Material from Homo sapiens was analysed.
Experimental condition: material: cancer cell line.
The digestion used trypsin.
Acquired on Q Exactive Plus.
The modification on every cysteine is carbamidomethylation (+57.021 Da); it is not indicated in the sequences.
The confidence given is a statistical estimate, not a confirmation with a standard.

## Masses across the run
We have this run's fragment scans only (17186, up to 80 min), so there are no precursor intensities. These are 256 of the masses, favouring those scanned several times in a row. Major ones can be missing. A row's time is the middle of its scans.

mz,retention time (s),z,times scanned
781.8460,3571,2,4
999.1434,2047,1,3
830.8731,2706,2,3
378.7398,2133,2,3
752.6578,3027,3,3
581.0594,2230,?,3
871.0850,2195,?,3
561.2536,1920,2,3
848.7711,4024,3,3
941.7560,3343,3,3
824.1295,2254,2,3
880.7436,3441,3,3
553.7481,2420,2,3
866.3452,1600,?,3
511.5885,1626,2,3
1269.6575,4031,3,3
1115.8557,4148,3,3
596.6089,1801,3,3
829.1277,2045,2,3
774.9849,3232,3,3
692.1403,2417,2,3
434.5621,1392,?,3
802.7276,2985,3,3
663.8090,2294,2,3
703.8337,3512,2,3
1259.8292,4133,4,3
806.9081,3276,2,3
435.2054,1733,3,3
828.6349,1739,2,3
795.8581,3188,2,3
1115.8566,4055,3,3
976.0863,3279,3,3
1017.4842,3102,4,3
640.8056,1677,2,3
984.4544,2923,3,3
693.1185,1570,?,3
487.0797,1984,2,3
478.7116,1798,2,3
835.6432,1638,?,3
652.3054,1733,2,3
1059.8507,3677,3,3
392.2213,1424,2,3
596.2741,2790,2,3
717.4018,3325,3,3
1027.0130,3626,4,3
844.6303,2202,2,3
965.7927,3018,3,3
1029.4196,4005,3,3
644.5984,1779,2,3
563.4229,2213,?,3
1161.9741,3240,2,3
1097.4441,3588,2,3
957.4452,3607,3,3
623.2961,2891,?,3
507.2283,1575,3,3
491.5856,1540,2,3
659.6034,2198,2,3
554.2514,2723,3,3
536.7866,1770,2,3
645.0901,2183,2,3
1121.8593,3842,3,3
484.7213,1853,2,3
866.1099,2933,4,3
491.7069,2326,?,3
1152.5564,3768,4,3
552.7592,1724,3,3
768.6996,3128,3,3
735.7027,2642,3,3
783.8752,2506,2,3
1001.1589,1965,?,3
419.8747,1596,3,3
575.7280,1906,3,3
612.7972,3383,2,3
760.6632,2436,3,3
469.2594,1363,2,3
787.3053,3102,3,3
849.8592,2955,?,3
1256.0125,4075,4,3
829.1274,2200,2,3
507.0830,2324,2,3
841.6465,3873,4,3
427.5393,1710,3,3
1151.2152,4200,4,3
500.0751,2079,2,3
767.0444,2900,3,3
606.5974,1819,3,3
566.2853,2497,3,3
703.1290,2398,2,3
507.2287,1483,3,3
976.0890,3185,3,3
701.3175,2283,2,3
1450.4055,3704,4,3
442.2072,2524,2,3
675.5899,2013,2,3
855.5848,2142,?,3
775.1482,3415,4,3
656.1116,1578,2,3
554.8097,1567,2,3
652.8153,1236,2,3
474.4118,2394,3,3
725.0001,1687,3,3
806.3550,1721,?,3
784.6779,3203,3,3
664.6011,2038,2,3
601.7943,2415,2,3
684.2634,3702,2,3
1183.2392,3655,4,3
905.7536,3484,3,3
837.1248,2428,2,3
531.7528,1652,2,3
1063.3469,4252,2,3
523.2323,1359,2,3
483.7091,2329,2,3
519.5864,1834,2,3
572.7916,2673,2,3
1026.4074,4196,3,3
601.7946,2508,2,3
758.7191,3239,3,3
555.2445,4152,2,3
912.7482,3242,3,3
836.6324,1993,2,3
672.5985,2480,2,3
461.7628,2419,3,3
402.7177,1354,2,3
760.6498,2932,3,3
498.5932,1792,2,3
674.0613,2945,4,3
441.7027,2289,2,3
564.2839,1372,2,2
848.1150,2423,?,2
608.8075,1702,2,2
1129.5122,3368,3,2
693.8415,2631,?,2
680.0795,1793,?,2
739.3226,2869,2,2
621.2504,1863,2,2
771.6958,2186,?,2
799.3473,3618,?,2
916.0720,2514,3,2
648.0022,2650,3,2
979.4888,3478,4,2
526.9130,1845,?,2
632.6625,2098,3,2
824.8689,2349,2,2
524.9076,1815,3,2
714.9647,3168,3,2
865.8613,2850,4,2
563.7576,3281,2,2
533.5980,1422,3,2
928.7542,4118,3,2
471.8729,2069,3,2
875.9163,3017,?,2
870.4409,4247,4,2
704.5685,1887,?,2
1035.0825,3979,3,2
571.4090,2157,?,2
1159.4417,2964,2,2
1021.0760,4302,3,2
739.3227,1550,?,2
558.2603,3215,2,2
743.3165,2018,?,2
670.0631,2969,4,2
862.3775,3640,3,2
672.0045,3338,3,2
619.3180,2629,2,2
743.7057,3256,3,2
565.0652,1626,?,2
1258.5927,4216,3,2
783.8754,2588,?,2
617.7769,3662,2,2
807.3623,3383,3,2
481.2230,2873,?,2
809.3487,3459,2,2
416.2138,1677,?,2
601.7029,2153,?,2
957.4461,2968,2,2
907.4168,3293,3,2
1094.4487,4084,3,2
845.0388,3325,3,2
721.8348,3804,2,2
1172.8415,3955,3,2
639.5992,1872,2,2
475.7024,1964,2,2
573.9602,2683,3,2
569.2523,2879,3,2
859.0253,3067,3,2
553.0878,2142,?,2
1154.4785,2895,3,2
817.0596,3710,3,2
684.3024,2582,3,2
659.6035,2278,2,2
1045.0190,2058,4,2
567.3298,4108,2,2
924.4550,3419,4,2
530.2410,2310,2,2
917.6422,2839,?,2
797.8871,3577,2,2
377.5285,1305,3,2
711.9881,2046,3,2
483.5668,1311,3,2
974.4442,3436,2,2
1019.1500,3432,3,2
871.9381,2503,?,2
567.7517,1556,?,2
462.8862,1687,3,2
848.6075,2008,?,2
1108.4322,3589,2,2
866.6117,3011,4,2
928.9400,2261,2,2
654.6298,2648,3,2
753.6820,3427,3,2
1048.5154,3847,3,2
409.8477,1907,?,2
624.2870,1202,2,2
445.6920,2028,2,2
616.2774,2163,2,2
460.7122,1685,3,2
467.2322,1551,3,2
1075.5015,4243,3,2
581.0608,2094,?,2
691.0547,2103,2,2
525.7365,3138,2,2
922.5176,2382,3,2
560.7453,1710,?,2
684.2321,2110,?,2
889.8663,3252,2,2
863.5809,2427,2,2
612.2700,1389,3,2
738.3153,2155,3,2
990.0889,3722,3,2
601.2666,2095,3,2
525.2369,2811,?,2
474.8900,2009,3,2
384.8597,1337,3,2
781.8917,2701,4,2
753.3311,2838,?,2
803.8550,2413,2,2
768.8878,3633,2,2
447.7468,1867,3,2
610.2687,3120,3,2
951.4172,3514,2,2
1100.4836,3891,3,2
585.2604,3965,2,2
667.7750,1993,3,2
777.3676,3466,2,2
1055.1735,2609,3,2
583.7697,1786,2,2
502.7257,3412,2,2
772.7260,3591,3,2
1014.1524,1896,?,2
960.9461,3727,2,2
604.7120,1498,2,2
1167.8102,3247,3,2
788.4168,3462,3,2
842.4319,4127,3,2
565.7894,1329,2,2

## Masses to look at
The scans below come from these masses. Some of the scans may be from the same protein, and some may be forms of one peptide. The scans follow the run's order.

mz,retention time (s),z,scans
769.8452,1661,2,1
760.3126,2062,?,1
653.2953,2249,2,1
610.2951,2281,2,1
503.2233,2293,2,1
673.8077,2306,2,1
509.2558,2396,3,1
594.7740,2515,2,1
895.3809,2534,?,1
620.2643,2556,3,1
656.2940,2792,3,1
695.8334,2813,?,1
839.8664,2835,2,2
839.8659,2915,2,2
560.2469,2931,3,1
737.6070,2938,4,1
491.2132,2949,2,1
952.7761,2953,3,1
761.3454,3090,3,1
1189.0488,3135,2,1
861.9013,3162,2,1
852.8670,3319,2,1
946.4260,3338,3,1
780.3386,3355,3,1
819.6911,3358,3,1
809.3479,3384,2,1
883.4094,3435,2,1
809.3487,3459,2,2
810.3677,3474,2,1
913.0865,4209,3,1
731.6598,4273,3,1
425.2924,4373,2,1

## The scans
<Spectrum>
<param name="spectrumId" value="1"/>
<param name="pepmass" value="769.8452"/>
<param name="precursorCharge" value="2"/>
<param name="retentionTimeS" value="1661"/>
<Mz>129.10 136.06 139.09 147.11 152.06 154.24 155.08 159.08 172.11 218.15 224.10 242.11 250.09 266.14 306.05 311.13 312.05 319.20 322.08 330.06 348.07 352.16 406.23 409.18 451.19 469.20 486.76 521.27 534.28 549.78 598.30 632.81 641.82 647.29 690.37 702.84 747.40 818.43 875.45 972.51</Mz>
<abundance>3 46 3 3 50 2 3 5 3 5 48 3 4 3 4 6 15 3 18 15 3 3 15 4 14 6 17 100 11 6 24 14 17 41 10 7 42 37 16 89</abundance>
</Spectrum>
Matched peaks:
ion	m/z
y1-H2O	129.10
y1	147.11
PG internal	155.08
b2	159.08
y2	218.15
GSP-H2O internal	224.10
GSP internal	242.11
y3	319.20
PGS[+79.9663] internal	322.08
y4	406.23
b6-H3PO4	469.20
y11 2+	486.76
y12-H3PO4 2+	521.27
y5	534.28
y13-H3PO4 2+	549.78
y14-H3PO4 2+	598.30
y15-H3PO4 2+	641.82
y14 2+	647.29
y7	690.37
y8	747.40
y9	818.43
y10	875.45
y11	972.51
Best candidate: TGSPGS[+79.9663]PGAGGVQSTAK (confident, 99%)
Source protein: Cytoplasmic dynein 1 light intermediate chain 2 (DYNC1LI2, O43237)

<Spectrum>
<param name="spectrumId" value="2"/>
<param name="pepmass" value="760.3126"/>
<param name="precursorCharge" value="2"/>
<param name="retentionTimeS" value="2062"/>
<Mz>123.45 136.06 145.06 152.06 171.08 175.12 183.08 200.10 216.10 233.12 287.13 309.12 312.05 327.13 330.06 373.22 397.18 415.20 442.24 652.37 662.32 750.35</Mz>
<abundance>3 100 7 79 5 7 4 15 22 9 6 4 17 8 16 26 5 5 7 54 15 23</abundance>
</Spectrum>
Matched peaks:
ion	m/z
b2	145.06
y1	175.12
b3	216.10
b4-NH3	327.13
y3	373.22
b5-H2O	397.18
b5	415.20
y4-H3PO4	442.24
y6-H3PO4	652.37
y6	750.35
Best candidate: SGAQAS[+79.9663]STPLS[+79.9663]PTR (leaning, 75%); alternatively SGAQASST[+79.9663]PLS[+79.9663]PTR (doubtful, 10%); alternatively SGAQASS[+79.9663]TPLS[+79.9663]PTR (doubtful, 10%)
Localization is not certain.
Source protein: Prelamin-A/C (LMNA, P02545)

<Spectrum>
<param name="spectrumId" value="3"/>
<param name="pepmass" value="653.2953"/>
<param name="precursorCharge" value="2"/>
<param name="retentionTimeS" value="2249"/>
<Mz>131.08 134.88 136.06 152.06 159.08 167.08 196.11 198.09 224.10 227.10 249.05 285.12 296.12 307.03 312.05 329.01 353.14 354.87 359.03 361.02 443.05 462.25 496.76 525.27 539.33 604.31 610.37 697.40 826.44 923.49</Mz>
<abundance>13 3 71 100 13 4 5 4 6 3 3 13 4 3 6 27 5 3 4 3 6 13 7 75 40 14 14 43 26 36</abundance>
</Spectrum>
Matched peaks:
ion	m/z
a2	131.08
b2	159.08
b3-H2O	198.09
PE internal	227.10
b4-H3PO4	285.12
y9 2+	462.25
y10-H3PO4 2+	496.76
y11-H3PO4 2+	525.27
y5	539.33
parent-H3PO4 2+	604.31
y6	610.37
y7	697.40
y8	826.44
y9	923.49
Best candidate: SAGS[+79.9663]PESAPLGPR (confident, 99%)
Source protein: Telomerase-binding protein EST1A (SMG6, Q86US8)

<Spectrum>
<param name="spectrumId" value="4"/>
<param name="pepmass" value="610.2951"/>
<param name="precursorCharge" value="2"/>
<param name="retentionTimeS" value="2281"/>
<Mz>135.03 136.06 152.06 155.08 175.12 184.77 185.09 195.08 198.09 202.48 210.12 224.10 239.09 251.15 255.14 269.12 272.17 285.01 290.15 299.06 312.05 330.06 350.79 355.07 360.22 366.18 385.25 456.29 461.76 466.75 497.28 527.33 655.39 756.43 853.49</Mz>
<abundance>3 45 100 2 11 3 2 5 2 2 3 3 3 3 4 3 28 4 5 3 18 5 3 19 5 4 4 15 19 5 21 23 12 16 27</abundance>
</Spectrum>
Matched peaks:
ion	m/z
y1	175.12
y2-NH3	255.14
b4-H3PO4	269.12
y2	272.17
b5-H3PO4	366.18
y3	385.25
y4	456.29
y9-H3PO4 2+	461.76
y10-H3PO4 2+	497.28
y5	527.33
y6	655.39
y7	756.43
y8	853.49
Best candidate: GAAS[+79.9663]PTQAALPR (confident, 99%)
Source protein: Ras-associating and dilute domain-containing protein (RADIL, Q96JH8)

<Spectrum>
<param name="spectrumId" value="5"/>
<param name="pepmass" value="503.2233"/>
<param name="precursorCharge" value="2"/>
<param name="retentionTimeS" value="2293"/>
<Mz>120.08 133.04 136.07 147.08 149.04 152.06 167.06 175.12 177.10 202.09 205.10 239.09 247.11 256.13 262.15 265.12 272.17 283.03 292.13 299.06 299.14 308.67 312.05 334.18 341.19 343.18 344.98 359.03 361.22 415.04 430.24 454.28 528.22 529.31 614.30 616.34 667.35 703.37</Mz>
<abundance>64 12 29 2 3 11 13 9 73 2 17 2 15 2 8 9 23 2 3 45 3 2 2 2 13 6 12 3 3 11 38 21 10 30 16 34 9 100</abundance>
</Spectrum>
Matched peaks:
ion	m/z
imm(F)	120.08
y1	175.12
a2	177.10
b2	205.10
y2	262.15
b3	292.13
y6-H3PO4 2+	308.67
y3	361.22
y4-H3PO4	430.24
y4	528.22
y5-H3PO4	529.31
y6-H3PO4	616.34
y7-H3PO4	703.37
Best candidate: GFSSVS[+79.9663]VSR (confident, 99%)
Source protein: Keratin, type II cytoskeletal 6A (KRT6A, P02538) (or a close relative), a common contaminant

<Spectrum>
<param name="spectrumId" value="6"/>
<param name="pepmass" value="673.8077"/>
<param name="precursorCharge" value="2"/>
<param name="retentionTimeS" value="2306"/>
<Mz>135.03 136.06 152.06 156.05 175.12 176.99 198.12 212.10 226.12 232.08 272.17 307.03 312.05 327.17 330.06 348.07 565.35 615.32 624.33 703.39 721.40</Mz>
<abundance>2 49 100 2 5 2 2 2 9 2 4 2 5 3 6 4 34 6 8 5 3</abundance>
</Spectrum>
Matched peaks: no ion series assigned
Best candidate: no confident match

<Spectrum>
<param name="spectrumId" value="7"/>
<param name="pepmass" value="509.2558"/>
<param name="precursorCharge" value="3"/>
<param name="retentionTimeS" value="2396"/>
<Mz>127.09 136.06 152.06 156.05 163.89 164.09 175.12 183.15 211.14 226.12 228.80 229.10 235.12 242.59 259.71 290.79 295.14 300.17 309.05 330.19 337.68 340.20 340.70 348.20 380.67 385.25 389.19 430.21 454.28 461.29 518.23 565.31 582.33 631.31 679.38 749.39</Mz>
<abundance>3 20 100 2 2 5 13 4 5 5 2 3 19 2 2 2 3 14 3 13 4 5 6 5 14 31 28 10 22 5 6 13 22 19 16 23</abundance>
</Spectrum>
Matched peaks:
ion	m/z
y1	175.12
PL-CO internal	183.15
PL internal	211.14
PQ internal	226.12
b2	235.12
b3-H2O	330.19
b7-H2O 2+	337.68
y6-H3PO4 2+	340.20
b3	348.20
y6-NH3 2+	380.67
y3	385.25
y6 2+	389.19
y4-H3PO4	454.28
b4	461.29
y5-H3PO4	582.33
y6-H3PO4	679.38
b8	749.39
Best candidate: HPLLSSGGPQS[+79.9663]PLR (confident, 99%)
Source protein: Calmodulin-regulated spectrin-associated protein 3 (CAMSAP3, Q9P1Y5)

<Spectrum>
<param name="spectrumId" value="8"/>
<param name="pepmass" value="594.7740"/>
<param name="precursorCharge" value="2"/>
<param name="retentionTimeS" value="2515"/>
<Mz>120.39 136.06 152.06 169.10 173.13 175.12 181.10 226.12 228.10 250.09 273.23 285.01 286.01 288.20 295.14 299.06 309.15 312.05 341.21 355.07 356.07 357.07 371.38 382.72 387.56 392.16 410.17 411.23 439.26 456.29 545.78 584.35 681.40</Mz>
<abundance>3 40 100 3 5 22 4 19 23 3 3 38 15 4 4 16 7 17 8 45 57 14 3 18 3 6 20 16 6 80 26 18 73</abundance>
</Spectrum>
Matched peaks:
ion	m/z
PA internal	169.10
y1	175.12
PQ internal	226.12
y2	288.20
y6 2+	341.21
y7-H3PO4 2+	382.72
b5-H3PO4	410.17
y8-H3PO4 2+	411.23
y4-NH3	439.26
y4	456.29
parent-H3PO4 2+	545.78
y5	584.35
y6	681.40
Best candidate: [-17.0265]-QASGT[+79.9663]PQPALR (confident, 99%)
Source protein: Pleckstrin homology-like domain family B member 2 (PHLDB2, Q86SQ0)

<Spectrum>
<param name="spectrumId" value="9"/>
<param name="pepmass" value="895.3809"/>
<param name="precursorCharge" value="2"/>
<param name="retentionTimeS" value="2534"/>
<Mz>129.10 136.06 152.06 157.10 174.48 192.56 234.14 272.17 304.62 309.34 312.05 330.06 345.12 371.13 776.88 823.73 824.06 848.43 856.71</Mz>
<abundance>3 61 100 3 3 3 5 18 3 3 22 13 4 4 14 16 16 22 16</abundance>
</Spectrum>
Matched peaks:
ion	m/z
y1-H2O	129.10
a2	157.10
y2	234.14
b3	345.12
y8	848.43
Best candidate: SPCETISS[+79.9663]PSSTLESK (doubtful, 30%); alternatively SPCETIS[+79.9663]SPSSTLESK (doubtful, 15%); alternatively SPCET[+79.9663]ISSPSSTLESK (doubtful, 10%); alternatively something unlisted (tentative, 45%)
Localization is not certain.
Source protein: Protein TANC1 (TANC1, Q9C0D5), if the peptide is right

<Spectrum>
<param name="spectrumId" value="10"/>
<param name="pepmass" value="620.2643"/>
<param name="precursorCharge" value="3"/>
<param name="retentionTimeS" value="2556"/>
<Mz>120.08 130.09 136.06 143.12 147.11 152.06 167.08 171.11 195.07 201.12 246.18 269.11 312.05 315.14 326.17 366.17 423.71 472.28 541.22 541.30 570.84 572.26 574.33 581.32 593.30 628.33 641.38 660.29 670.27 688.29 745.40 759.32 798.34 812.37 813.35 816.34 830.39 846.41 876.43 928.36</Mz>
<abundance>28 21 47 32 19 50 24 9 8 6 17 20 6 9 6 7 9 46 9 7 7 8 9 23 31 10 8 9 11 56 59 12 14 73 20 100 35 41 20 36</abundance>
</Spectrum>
Matched peaks:
ion	m/z
y1-NH3	130.09
y1	147.11
y4	574.33
a6	660.29
b6-H2O	670.27
b6	688.29
y6	745.40
b7-H2O	798.34
b7	816.34
y7	876.43
Best candidate: NKSNEDQS[+79.9663]MGNWQIK (leaning, 80%); alternatively NKS[+79.9663]NEDQSMGNWQIK (doubtful, 10%)
Localization is not certain.
Source protein: Prelamin-A/C (LMNA, P02545)

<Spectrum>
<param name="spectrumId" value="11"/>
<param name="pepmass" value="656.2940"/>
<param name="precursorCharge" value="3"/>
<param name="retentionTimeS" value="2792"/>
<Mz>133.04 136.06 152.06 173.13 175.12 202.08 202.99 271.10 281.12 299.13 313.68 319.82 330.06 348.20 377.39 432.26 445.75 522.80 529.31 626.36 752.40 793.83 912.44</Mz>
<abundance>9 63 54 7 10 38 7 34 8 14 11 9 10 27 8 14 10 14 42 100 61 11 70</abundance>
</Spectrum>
Matched peaks:
ion	m/z
imm(C(cam))	133.04
y1	175.12
b2	202.08
b3-H2O	271.10
PSN-H2O internal	281.12
PSN internal	299.13
y6 2+	313.68
y7-H3PO4 2+	348.20
y4	432.26
y5	529.31
y6	626.36
y8-H3PO4	752.40
y9-H3PO4	912.44
Best candidate: NSSLGSPSNLCGS[+79.9663]PPGSIR (fairly confident, 90%)
Source protein: RING finger protein unkempt homolog (UNK, Q9C0B0)

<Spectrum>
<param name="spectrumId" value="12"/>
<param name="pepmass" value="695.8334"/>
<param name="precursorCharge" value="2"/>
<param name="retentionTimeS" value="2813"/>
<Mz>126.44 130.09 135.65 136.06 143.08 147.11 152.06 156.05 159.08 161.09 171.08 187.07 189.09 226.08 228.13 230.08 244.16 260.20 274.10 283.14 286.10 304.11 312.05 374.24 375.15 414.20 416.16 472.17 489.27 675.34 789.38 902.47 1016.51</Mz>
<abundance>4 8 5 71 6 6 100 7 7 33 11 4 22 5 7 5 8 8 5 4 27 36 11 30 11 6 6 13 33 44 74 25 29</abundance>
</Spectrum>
Matched peaks:
ion	m/z
y1-NH3	130.09
y1	147.11
a2	159.08
b2	187.07
y2	244.16
b3	274.10
DST-H2O internal	286.10
DST internal	304.11
b4	375.15
y7	789.38
y9	1016.51
Best candidate: ADSTVQLAPS[+79.9663]PPK (confident, 99%)
Source protein: Protein piccolo (PCLO, Q9Y6V0)

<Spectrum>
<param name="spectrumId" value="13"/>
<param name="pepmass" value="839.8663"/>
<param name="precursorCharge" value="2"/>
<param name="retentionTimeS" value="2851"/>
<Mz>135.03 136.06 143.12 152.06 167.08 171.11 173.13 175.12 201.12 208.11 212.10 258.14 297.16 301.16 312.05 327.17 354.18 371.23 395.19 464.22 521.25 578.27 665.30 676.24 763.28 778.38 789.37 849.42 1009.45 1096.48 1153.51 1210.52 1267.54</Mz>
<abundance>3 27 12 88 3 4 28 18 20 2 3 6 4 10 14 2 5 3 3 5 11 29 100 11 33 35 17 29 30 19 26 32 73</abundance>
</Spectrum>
Matched peaks:
ion	m/z
IG-CO internal	143.12
IG internal	171.11
a2	173.13
y1	175.12
b2	201.12
SIG internal	258.14
y3-H3PO4	301.16
b4	371.23
y4-H3PO4	464.22
y5-H3PO4	521.25
y6-H3PO4	578.27
y7-H3PO4	665.30
y6	676.24
y7	763.28
y8-H3PO4	778.38
y9-H3PO4	849.42
y10-H3PO4	1009.45
y11-H3PO4	1096.48
y12-H3PO4	1153.51
y13-H3PO4	1210.52
y14-H3PO4	1267.54
Best candidate: ISIGGGSCAISGGYGS[+79.9663]R (confident, 99%)
Source protein: Keratin, type II cytoskeletal 6A (KRT6A, P02538) (or a close relative), a common contaminant

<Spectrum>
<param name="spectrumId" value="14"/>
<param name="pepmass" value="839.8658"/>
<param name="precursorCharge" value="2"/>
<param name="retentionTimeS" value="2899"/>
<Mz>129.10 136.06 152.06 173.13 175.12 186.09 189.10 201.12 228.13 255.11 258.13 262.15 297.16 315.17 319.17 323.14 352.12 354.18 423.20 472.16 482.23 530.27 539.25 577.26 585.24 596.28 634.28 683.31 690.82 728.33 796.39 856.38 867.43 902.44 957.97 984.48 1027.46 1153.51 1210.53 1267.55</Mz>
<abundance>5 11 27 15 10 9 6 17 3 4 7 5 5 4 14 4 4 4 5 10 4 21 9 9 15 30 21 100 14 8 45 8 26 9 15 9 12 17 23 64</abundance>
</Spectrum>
Matched peaks:
ion	m/z
a2	173.13
y1	175.12
b2	201.12
IGG internal	228.13
y2	262.15
SIGG internal	315.17
y3	319.17
y4	482.23
y5	539.25
y12-H3PO4 2+	577.26
y6	596.28
y14-H3PO4 2+	634.28
y7	683.31
y15-H3PO4 2+	690.82
y8	796.39
y9	867.43
y10	1027.46
y12-H3PO4	1153.51
y13-H3PO4	1210.53
y14-H3PO4	1267.55
Best candidate: ISIGGGS[+79.9663]CAISGGYGSR (confident, 99%)
Source protein: Keratin, type II cytoskeletal 6A (KRT6A, P02538) (or a close relative), a common contaminant

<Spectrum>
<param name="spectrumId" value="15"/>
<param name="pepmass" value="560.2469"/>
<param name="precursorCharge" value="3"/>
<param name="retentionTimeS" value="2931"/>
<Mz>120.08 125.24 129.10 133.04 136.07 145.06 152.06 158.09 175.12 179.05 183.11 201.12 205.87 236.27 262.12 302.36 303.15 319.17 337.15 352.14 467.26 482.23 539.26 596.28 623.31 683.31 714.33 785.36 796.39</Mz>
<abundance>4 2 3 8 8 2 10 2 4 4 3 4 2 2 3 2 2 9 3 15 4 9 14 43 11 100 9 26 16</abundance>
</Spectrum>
Same neutral mass as scan 14, in a different charge state. A modification may sit on another residue here, which would move the fragments between the two sites. Recurring here: that scan's y1, y3, y4, y5, y6, y7 and y8.
Matched peaks:
ion	m/z
imm(C(cam))	133.04
GS internal	145.06
y1-NH3	158.09
y1	175.12
b2-H3PO4	183.11
IS internal	201.12
y3	319.17
b6-H3PO4	467.26
y4	482.23
y5	539.26
y6	596.28
y7	683.31
b8-H3PO4	714.33
b9-H3PO4	785.36
y8	796.39
Best candidate: IS[+79.9663]IGGGSCAISGGYGSR (tentative, 50%); alternatively ISIGGGS[+79.9663]CAISGGYGSR (tentative, 50%)
Localization is not certain.
Source protein: Keratin, type II cytoskeletal 6A (KRT6A, P02538) (or a close relative), a common contaminant

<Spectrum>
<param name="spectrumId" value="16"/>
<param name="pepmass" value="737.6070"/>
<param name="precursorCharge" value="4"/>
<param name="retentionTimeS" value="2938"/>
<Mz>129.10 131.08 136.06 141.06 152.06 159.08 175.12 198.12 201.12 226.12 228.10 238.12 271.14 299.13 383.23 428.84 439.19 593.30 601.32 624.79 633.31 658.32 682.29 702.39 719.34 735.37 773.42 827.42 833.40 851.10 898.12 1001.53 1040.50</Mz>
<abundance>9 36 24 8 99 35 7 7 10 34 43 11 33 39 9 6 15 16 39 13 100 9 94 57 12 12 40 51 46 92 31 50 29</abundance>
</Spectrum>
Matched peaks:
ion	m/z
y1-H2O	129.10
a2	131.08
b2-H2O	141.06
b2	159.08
b3-H3PO4	228.10
b4-H3PO4	299.13
APTL internal	383.23
TAEH internal	439.19
y7	702.39
y8	773.42
y24 3+	851.10
y10	1001.53
Best candidate: SAS[+79.9663]APTLAETEKETAEHLDLAGASSRPK (tentative, 60%); alternatively SASAPTLAET[+79.9663]EKETAEHLDLAGASSRPK (doubtful, 10%); alternatively SASAPTLAETEKET[+79.9663]AEHLDLAGASSRPK (doubtful, 5%); alternatively SASAPT[+79.9663]LAETEKETAEHLDLAGASSRPK (doubtful, 5%); alternatively something unlisted (doubtful, 20%)
Localization is not certain.
Source protein: a variant or close relative of Liprin-beta-1 (PPFIBP1, Q86W92)

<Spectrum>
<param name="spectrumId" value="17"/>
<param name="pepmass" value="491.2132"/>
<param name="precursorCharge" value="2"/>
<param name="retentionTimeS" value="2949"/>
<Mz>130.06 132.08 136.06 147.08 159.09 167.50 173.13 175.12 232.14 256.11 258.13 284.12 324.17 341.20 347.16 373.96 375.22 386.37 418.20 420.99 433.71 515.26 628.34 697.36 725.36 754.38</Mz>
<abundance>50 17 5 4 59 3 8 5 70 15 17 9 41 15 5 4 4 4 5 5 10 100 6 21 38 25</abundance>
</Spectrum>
Matched peaks:
ion	m/z
imm(W)	159.09
y1	175.12
y2	232.14
b2-H3PO4	256.11
y5 2+	258.13
PAD internal	284.12
y3	347.16
y4	418.20
y5	515.26
y6	628.34
y7-H3PO4	697.36
Best candidate: WS[+79.9663]IPADGR (confident, 99%)
Source protein: GTP-binding protein GEM (GEM, P55040)

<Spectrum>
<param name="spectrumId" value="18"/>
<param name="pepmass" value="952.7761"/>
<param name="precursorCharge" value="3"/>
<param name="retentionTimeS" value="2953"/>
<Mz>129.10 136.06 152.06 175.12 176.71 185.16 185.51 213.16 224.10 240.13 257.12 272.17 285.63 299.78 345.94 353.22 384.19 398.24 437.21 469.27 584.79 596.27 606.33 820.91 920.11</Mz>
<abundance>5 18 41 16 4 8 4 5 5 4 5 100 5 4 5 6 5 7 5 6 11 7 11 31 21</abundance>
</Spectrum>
Matched peaks:
ion	m/z
y1	175.12
a2	185.16
b2	213.16
NAA internal	257.12
y2	272.17
b4	398.24
b5	469.27
b6	606.33
y15-H2O 2+	820.91
parent-H3PO4 3+	920.11
Best candidate: VINAAHS[+79.9663]FYN[+0.9840]GTTTLPISDEDRTPR (tentative, 40%); alternatively VINAAHSFYNGTTTLPISDEDRT[+79.9663]PR selected as M+1 (doubtful, 15%); alternatively something unlisted (tentative, 45%)
Source protein: GMP synthase [glutamine-hydrolyzing] (GMPS, P49915), if the peptide is right

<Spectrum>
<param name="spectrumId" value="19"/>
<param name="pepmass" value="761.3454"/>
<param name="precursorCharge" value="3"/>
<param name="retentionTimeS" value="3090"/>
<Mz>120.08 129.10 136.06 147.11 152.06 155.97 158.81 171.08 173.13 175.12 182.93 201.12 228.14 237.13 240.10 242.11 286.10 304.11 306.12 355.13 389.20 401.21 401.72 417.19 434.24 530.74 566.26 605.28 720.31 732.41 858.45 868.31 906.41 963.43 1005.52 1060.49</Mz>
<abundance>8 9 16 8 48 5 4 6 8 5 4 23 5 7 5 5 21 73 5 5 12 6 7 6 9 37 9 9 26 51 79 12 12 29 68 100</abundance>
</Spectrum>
Matched peaks:
ion	m/z
a2	173.13
y1	175.12
b2	201.12
PGS internal	242.11
y10 2+	530.74
y11 2+	566.26
y5	605.28
y6	720.31
b8	868.31
y8	906.41
y9	963.43
y10	1060.49
Best candidate: SISSS[+79.9663]NPDLAVAPGSVDDEVSR (doubtful, 35%); alternatively SIS[+79.9663]SSNPDLAVAPGSVDDEVSR (doubtful, 30%); alternatively SISS[+79.9663]SNPDLAVAPGSVDDEVSR (doubtful, 25%)
Localization is not certain.
Source protein: Dedicator of cytokinesis protein 6 (DOCK6, Q96HP0)

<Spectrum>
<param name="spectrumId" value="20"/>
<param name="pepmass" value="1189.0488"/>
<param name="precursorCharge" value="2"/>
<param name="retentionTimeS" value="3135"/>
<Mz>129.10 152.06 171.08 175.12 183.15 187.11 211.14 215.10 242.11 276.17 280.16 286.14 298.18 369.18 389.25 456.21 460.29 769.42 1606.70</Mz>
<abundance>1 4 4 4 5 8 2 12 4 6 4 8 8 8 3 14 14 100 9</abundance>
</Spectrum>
Matched peaks:
ion	m/z
y1	175.12
PI-CO internal	183.15
a2	187.11
PI internal	211.14
b2	215.10
y2	276.17
SPI-H2O internal	280.16
b3	286.14
SPI internal	298.18
b4-H2O	369.18
y3	389.25
b5-H2O	456.21
y4	460.29
y7	769.42
y14	1606.70
Best candidate: DVATSPISPTENNTT[+79.9663]PPDALTR (tentative, 55%); alternatively DVATSPISPT[+79.9663]ENNTTPPDALTR (doubtful, 10%); alternatively DVATSPISPTENNT[+79.9663]TPPDALTR (doubtful, 10%); alternatively DVATS[+79.9663]PISPTENNTTPPDALTR (doubtful, 5%); alternatively something unlisted (doubtful, 20%)
Localization is not certain.
Source protein: Serine/threonine-protein kinase PAK 1 (PAK1, Q13153)

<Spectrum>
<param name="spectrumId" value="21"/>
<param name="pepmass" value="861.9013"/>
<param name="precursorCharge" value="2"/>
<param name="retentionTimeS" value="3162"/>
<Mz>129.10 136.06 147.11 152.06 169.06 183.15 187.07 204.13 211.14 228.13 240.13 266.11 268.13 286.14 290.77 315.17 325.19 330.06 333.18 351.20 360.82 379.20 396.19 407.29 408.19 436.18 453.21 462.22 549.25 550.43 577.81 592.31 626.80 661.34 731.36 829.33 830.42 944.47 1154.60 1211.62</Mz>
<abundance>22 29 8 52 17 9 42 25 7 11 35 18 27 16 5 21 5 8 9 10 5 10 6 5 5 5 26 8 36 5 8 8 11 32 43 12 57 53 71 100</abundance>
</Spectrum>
Matched peaks:
ion	m/z
y1-H2O	129.10
y1	147.11
b2-H2O	169.06
PL-CO internal	183.15
b2	187.07
y2	204.13
PL internal	211.14
VQ internal	228.13
b3-H2O	268.13
b3	286.14
y3-H2O	315.17
PLN internal	325.19
y3	333.18
b4-H2O	396.19
b5-H2O	453.21
y4	462.22
y5	549.25
y11-H3PO4 2+	577.81
y11 2+	626.80
y7-H3PO4	731.36
y7	829.33
y8-H3PO4	830.42
y9-H3PO4	944.47
y11-H3PO4	1154.60
y12-H3PO4	1211.62
Best candidate: EGVQGPLNVS[+79.9663]LSEEGK (confident, 98%)
Source protein: Nucleoprotein TPR (TPR, P12270)

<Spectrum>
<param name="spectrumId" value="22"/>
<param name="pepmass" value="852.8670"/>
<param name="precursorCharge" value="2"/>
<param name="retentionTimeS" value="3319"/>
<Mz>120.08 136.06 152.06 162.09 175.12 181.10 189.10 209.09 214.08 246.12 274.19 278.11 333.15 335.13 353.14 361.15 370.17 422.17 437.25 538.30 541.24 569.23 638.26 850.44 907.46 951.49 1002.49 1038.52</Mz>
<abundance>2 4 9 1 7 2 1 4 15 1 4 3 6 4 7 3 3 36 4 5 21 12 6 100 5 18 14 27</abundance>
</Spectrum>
Matched peaks:
ion	m/z
imm(F)	120.08
y1	175.12
a2	181.10
b2	209.09
y2	274.19
b3-H2O	278.11
b4-H2O	335.13
b4	353.14
b5-H3PO4	422.17
y3	437.25
y4	538.30
b6-H3PO4	569.23
y8	850.44
y9	951.49
y10	1038.52
Best candidate: [-17.0265]-QPSGS[+79.9663]FSTPGSATYVR (tentative, 60%); alternatively [-17.0265]-QPS[+79.9663]GSFSTPGSATYVR (tentative, 40%)
Localization is not certain.
Source protein: Signal-induced proliferation-associated 1-like protein 3 (SIPA1L3, O60292)

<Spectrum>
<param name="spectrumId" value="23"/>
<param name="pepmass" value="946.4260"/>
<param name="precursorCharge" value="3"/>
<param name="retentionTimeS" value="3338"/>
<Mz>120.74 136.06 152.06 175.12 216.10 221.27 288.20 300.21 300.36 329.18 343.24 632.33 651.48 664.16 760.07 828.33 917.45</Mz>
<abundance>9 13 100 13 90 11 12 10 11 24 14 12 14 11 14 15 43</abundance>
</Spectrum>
Matched peaks:
ion	m/z
y1	175.12
b2	216.10
y2	288.20
b3	329.18
y5	632.33
y8	917.45
Best candidate: SQLPT[+79.9663]LEQDGGTQN[+0.9840]PVSSPGMSQELR (doubtful, 25%); alternatively SQLPTLEQDGGTQNPVSS[+79.9663]PGMSQELR selected as M+1 (doubtful, 15%); alternatively SQLPT[+79.9663]LEQDGGTQ[+0.9840]NPVSSPGMSQELR (doubtful, 10%); alternatively SQLPT[+79.9663]LEQ[+0.9840]DGGTQNPVSSPGMSQELR (doubtful, 5%); alternatively something unlisted (tentative, 45%)
Source protein: Transcriptional coactivator YAP1 (YAP1, P46937), if the peptide is right

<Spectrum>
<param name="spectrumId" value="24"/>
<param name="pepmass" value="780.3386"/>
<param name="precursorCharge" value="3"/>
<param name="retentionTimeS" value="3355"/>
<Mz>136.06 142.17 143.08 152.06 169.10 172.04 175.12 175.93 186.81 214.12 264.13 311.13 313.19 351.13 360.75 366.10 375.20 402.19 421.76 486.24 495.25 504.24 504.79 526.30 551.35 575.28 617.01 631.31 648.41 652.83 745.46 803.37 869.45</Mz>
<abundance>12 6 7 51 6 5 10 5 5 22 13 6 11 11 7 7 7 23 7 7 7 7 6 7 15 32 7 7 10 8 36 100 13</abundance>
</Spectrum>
Matched peaks:
ion	m/z
y1	175.12
y3	375.20
y7 2+	402.19
y4	504.24
y5	575.28
y7	803.37
b8	869.45
Best candidate: [-17.0265]-QAPPHIELSNSS[+79.9663]PDPMAEAER (tentative, 60%); alternatively [-17.0265]-QAPPHIELSNS[+79.9663]SPDPMAEAER (doubtful, 15%); alternatively [-17.0265]-QAPPHIELS[+79.9663]NSSPDPMAEAER (doubtful, 10%)
Localization is not certain.
Source protein: PALM2-AKAP2 fusion protein (PALM2AKAP2, Q9Y2D5)

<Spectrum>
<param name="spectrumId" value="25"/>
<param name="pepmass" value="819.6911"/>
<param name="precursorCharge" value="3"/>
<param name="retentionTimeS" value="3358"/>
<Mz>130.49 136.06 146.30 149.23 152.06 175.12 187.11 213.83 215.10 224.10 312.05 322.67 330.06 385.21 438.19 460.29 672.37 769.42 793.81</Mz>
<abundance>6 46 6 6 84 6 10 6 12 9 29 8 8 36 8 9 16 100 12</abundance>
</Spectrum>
Matched peaks:
ion	m/z
y1	175.12
a2	187.11
b2	215.10
y7 2+	385.21
y4	460.29
y6	672.37
y7	769.42
Best candidate: DVATS[+79.9663]PIS[+79.9663]PTENNTTPPDALTR (doubtful, 20%); alternatively DVATS[+79.9663]PISPTENNTT[+79.9663]PPDALTR (doubtful, 10%); alternatively DVATSPIS[+79.9663]PTENNTT[+79.9663]PPDALTR (doubtful, 5%); alternatively something unlisted (leaning, 65%)
Localization is not certain.
Source protein: Serine/threonine-protein kinase PAK 1 (PAK1, Q13153), if the peptide is right

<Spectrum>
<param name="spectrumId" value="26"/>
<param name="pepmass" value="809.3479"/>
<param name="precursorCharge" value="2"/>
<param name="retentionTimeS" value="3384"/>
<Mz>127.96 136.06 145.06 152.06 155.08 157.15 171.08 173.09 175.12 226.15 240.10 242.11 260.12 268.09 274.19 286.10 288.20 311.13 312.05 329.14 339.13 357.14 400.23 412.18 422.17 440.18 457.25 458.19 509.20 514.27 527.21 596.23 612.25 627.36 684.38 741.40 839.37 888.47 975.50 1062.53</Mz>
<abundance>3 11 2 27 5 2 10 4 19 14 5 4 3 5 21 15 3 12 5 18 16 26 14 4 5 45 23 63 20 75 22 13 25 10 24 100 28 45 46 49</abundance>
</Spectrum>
Matched peaks:
ion	m/z
AT-H2O internal	155.08
a2	171.08
AT internal	173.09
y1	175.12
SAT-H2O internal	242.11
SAT internal	260.12
b3-H2O	268.09
y2	274.19
b3	286.10
a4	329.14
b4-H2O	339.13
b4	357.14
y4-H3PO4	400.23
b5-H2O	440.18
y5-H3PO4	457.25
b5	458.19
y6-H3PO4	514.27
b6-H2O	527.21
y6	612.25
y7-H3PO4	627.36
y8-H3PO4	684.38
y9-H3PO4	741.40
y9	839.37
y10-H3PO4	888.47
y11-H3PO4	975.50
y12-H3PO4	1062.53
Best candidate: [-17.0265]-QSSATSSFGGLGGGS[+79.9663]VR (confident, 99%)
Source protein: Keratin, type I cytoskeletal 19 (KRT19, P08727) (or a close relative)

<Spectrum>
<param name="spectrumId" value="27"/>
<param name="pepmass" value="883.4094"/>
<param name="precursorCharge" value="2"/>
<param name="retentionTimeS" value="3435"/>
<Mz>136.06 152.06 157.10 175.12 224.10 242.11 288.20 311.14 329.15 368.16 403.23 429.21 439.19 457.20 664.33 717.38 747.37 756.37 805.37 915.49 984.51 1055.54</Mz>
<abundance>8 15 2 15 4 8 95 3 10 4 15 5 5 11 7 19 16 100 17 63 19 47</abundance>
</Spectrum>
Matched peaks: no ion series assigned
Best candidate: unknown

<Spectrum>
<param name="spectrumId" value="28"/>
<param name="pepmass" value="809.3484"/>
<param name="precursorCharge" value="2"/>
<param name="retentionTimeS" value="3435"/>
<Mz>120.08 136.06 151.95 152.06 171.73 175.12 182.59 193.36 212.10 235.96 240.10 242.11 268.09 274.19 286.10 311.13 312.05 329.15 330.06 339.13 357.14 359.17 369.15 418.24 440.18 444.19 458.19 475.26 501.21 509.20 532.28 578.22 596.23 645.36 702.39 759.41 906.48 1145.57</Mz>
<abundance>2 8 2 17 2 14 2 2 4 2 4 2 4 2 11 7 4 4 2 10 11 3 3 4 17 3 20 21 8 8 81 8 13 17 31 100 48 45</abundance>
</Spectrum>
Matched peaks:
ion	m/z
imm(F)	120.08
y1	175.12
b3-H2O	268.09
y2	274.19
b3	286.10
a4	329.15
b4-H2O	339.13
b4	357.14
y4	418.24
b5-H2O	440.18
b5	458.19
y5	475.26
y6	532.28
y7	645.36
y8	702.39
y9	759.41
y10	906.48
Best candidate: [-17.0265]-QSSATS[+79.9663]SFGGLGGGSVR (tentative, 40%); alternatively [-17.0265]-QSSATSS[+79.9663]FGGLGGGSVR (doubtful, 35%); alternatively [-17.0265]-QSSAT[+79.9663]SSFGGLGGGSVR (doubtful, 20%)
Localization is not certain.
Source protein: Keratin, type I cytoskeletal 19 (KRT19, P08727) (or a close relative)

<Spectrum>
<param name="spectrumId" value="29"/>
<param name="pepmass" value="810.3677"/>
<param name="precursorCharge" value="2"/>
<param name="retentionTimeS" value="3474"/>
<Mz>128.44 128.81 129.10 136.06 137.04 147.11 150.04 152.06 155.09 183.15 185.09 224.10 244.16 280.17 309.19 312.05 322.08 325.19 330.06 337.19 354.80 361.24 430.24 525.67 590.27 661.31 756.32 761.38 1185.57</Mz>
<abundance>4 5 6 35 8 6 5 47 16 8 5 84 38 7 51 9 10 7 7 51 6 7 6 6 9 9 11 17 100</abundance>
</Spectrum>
Matched peaks:
ion	m/z
y1-H2O	129.10
y1	147.11
b3-H3PO4	224.10
y2	244.16
b3	322.08
PLN internal	325.19
b4-H3PO4	337.19
y3	430.24
y4	590.27
y5	661.31
parent-H3PO4 2+	761.38
y10	1185.57
Best candidate: PGS[+79.9663]LPLNAEACWPK (confident, 99%)
Source protein: Hydroxymethylglutaryl-CoA synthase, cytoplasmic (HMGCS1, Q01581)

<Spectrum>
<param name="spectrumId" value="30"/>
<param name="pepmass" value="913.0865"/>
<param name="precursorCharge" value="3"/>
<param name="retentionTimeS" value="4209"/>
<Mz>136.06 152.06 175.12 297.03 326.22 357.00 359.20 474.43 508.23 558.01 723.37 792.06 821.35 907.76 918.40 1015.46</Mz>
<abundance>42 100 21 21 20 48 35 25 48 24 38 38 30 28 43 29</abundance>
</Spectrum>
Matched peaks:
ion	m/z
y1	175.12
y3	359.20
y9 2+	508.23
y7-H3PO4	723.37
y7	821.35
y8	918.40
y9	1015.46
Best candidate: T[+79.9663]PGVLLPGAGGAAGFGMTSPPPPTS[+79.9663]PSR (doubtful, 25%); alternatively TPGVLLPGAGGAAGFGMTS[+79.9663]PPPPTS[+79.9663]PSR (doubtful, 15%); alternatively TPGVLLPGAGGAAGFGMT[+79.9663]SPPPPTS[+79.9663]PSR (doubtful, 10%); alternatively something unlisted (tentative, 50%)
Localization is not certain.
Source protein: E1A-binding protein p400 (EP400, Q96L91) (or a close relative), if the peptide is right

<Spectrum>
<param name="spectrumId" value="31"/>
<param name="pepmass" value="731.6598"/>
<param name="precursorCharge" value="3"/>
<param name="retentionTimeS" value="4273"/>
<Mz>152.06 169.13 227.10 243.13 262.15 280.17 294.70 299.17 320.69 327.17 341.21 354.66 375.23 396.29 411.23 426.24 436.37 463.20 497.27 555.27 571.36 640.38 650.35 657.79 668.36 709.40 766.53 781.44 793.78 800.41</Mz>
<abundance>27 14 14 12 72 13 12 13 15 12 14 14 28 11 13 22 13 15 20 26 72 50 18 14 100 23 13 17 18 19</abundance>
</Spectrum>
Matched peaks:
ion	m/z
EL internal	243.13
y2	262.15
IAGG internal	299.17
y6-H3PO4 2+	320.69
b4-H3PO4	327.17
y3	375.23
b5-H3PO4	426.24
b6-H3PO4	555.27
y5	571.36
y6-H3PO4	640.38
y13 2+	657.79
b7-H3PO4	668.36
b8-H3PO4	781.44
y7-H3PO4	800.41
Best candidate: S[+79.9663]GSIVELIAGGGSSCS[+79.9663]PVLSR (tentative, 55%); alternatively SGS[+79.9663]IVELIAGGGSSCS[+79.9663]PVLSR (tentative, 40%)
Localization is not certain.
Source protein: Huntingtin (HTT, P42858)

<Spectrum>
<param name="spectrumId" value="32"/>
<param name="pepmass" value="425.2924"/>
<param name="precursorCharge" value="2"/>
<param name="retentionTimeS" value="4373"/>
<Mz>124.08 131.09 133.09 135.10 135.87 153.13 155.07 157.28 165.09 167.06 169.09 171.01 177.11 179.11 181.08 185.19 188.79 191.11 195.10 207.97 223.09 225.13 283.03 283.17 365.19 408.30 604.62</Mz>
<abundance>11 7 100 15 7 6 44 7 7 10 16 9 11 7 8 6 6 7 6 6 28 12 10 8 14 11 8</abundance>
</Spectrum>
Matched peaks: no ion series assigned
Best candidate: no peptide assigned

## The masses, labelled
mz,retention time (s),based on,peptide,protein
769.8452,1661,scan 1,TGSPGS[+79.9663]PGAGGVQSTAK,DYNC1LI2
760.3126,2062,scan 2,SGAQAS[+79.9663]STPLS[+79.9663]PTR (site uncertain),LMNA
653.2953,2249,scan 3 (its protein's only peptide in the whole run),SAGS[+79.9663]PESAPLGPR,SMG6 (rests on one peptide)
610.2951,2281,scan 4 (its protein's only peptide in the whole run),GAAS[+79.9663]PTQAALPR,RADIL (rests on one peptide)
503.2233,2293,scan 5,GFSSVS[+79.9663]VSR,"KRT6A (or a close relative), a contaminant"
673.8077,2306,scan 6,not assigned,-
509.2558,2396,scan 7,HPLLSSGGPQS[+79.9663]PLR,CAMSAP3
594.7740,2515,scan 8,[-17.0265]-QASGT[+79.9663]PQPALR,PHLDB2
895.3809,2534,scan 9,SPCETISS[+79.9663]PSSTLESK (only a guess),"TANC1, if the peptide is right"
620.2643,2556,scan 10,NKSNEDQS[+79.9663]MGNWQIK (site uncertain),LMNA
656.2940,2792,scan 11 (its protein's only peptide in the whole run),NSSLGSPSNLCGS[+79.9663]PPGSIR,UNK (rests on one peptide)
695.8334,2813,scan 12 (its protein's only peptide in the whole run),ADSTVQLAPS[+79.9663]PPK,PCLO (rests on one peptide)
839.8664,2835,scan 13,ISIGGGSCAISGGYGS[+79.9663]R,"KRT6A (or a close relative), a contaminant"
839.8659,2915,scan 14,ISIGGGS[+79.9663]CAISGGYGSR,"KRT6A (or a close relative), a contaminant"
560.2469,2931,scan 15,IS[+79.9663]IGGGSCAISGGYGSR (site uncertain),"KRT6A (or a close relative), a contaminant"
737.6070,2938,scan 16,SAS[+79.9663]APTLAETEKETAEHLDLAGASSRPK (site uncertain),a variant or close relative of PPFIBP1
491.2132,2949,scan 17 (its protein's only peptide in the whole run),WS[+79.9663]IPADGR,GEM (rests on one peptide)
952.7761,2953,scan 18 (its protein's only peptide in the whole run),VINAAHS[+79.9663]FYN[+0.9840]GTTTLPISDEDRTPR (only a guess),"GMPS, if the peptide is right (rests on one peptide)"
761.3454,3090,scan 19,SISSS[+79.9663]NPDLAVAPGSVDDEVSR (site uncertain),DOCK6
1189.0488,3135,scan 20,DVATSPISPTENNTT[+79.9663]PPDALTR (site uncertain),PAK1
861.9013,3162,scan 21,EGVQGPLNVS[+79.9663]LSEEGK,TPR
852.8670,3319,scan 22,[-17.0265]-QPSGS[+79.9663]FSTPGSATYVR (site uncertain),SIPA1L3
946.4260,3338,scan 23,SQLPT[+79.9663]LEQDGGTQN[+0.9840]PVSSPGMSQELR (only a guess),"YAP1, if the peptide is right"
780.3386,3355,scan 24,[-17.0265]-QAPPHIELSNSS[+79.9663]PDPMAEAER (site uncertain),PALM2AKAP2
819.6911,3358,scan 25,DVATS[+79.9663]PIS[+79.9663]PTENNTTPPDALTR (only a guess),"PAK1, if the peptide is right"
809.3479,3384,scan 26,[-17.0265]-QSSATSSFGGLGGGS[+79.9663]VR,KRT19 (or a close relative)
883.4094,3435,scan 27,not assigned,-
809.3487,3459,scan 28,[-17.0265]-QSSATS[+79.9663]SFGGLGGGSVR (site uncertain),KRT19 (or a close relative)
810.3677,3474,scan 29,PGS[+79.9663]LPLNAEACWPK,HMGCS1
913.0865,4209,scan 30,T[+79.9663]PGVLLPGAGGAAGFGMTSPPPPTS[+79.9663]PSR (only a guess),"EP400 (or a close relative), if the peptide is right"
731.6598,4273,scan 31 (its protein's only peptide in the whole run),S[+79.9663]GSIVELIAGGGSSCS[+79.9663]PVLSR (site uncertain),HTT (rests on one peptide)
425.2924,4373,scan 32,not assigned,-

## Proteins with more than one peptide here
- Scans 2 and 10: 2 peptides of Prelamin-A/C (LMNA, P02545). These scans cover residues 12-25 and 456-470 of its 664 residues.
- Scans 5, 13, 14 and 15: 2 peptides of Keratin, type II cytoskeletal 6A (KRT6A, P02538), a common contaminant. These scans cover residues 32-40 and 70-86 of its 564 residues. 1 of the peptides could also come from a close relative.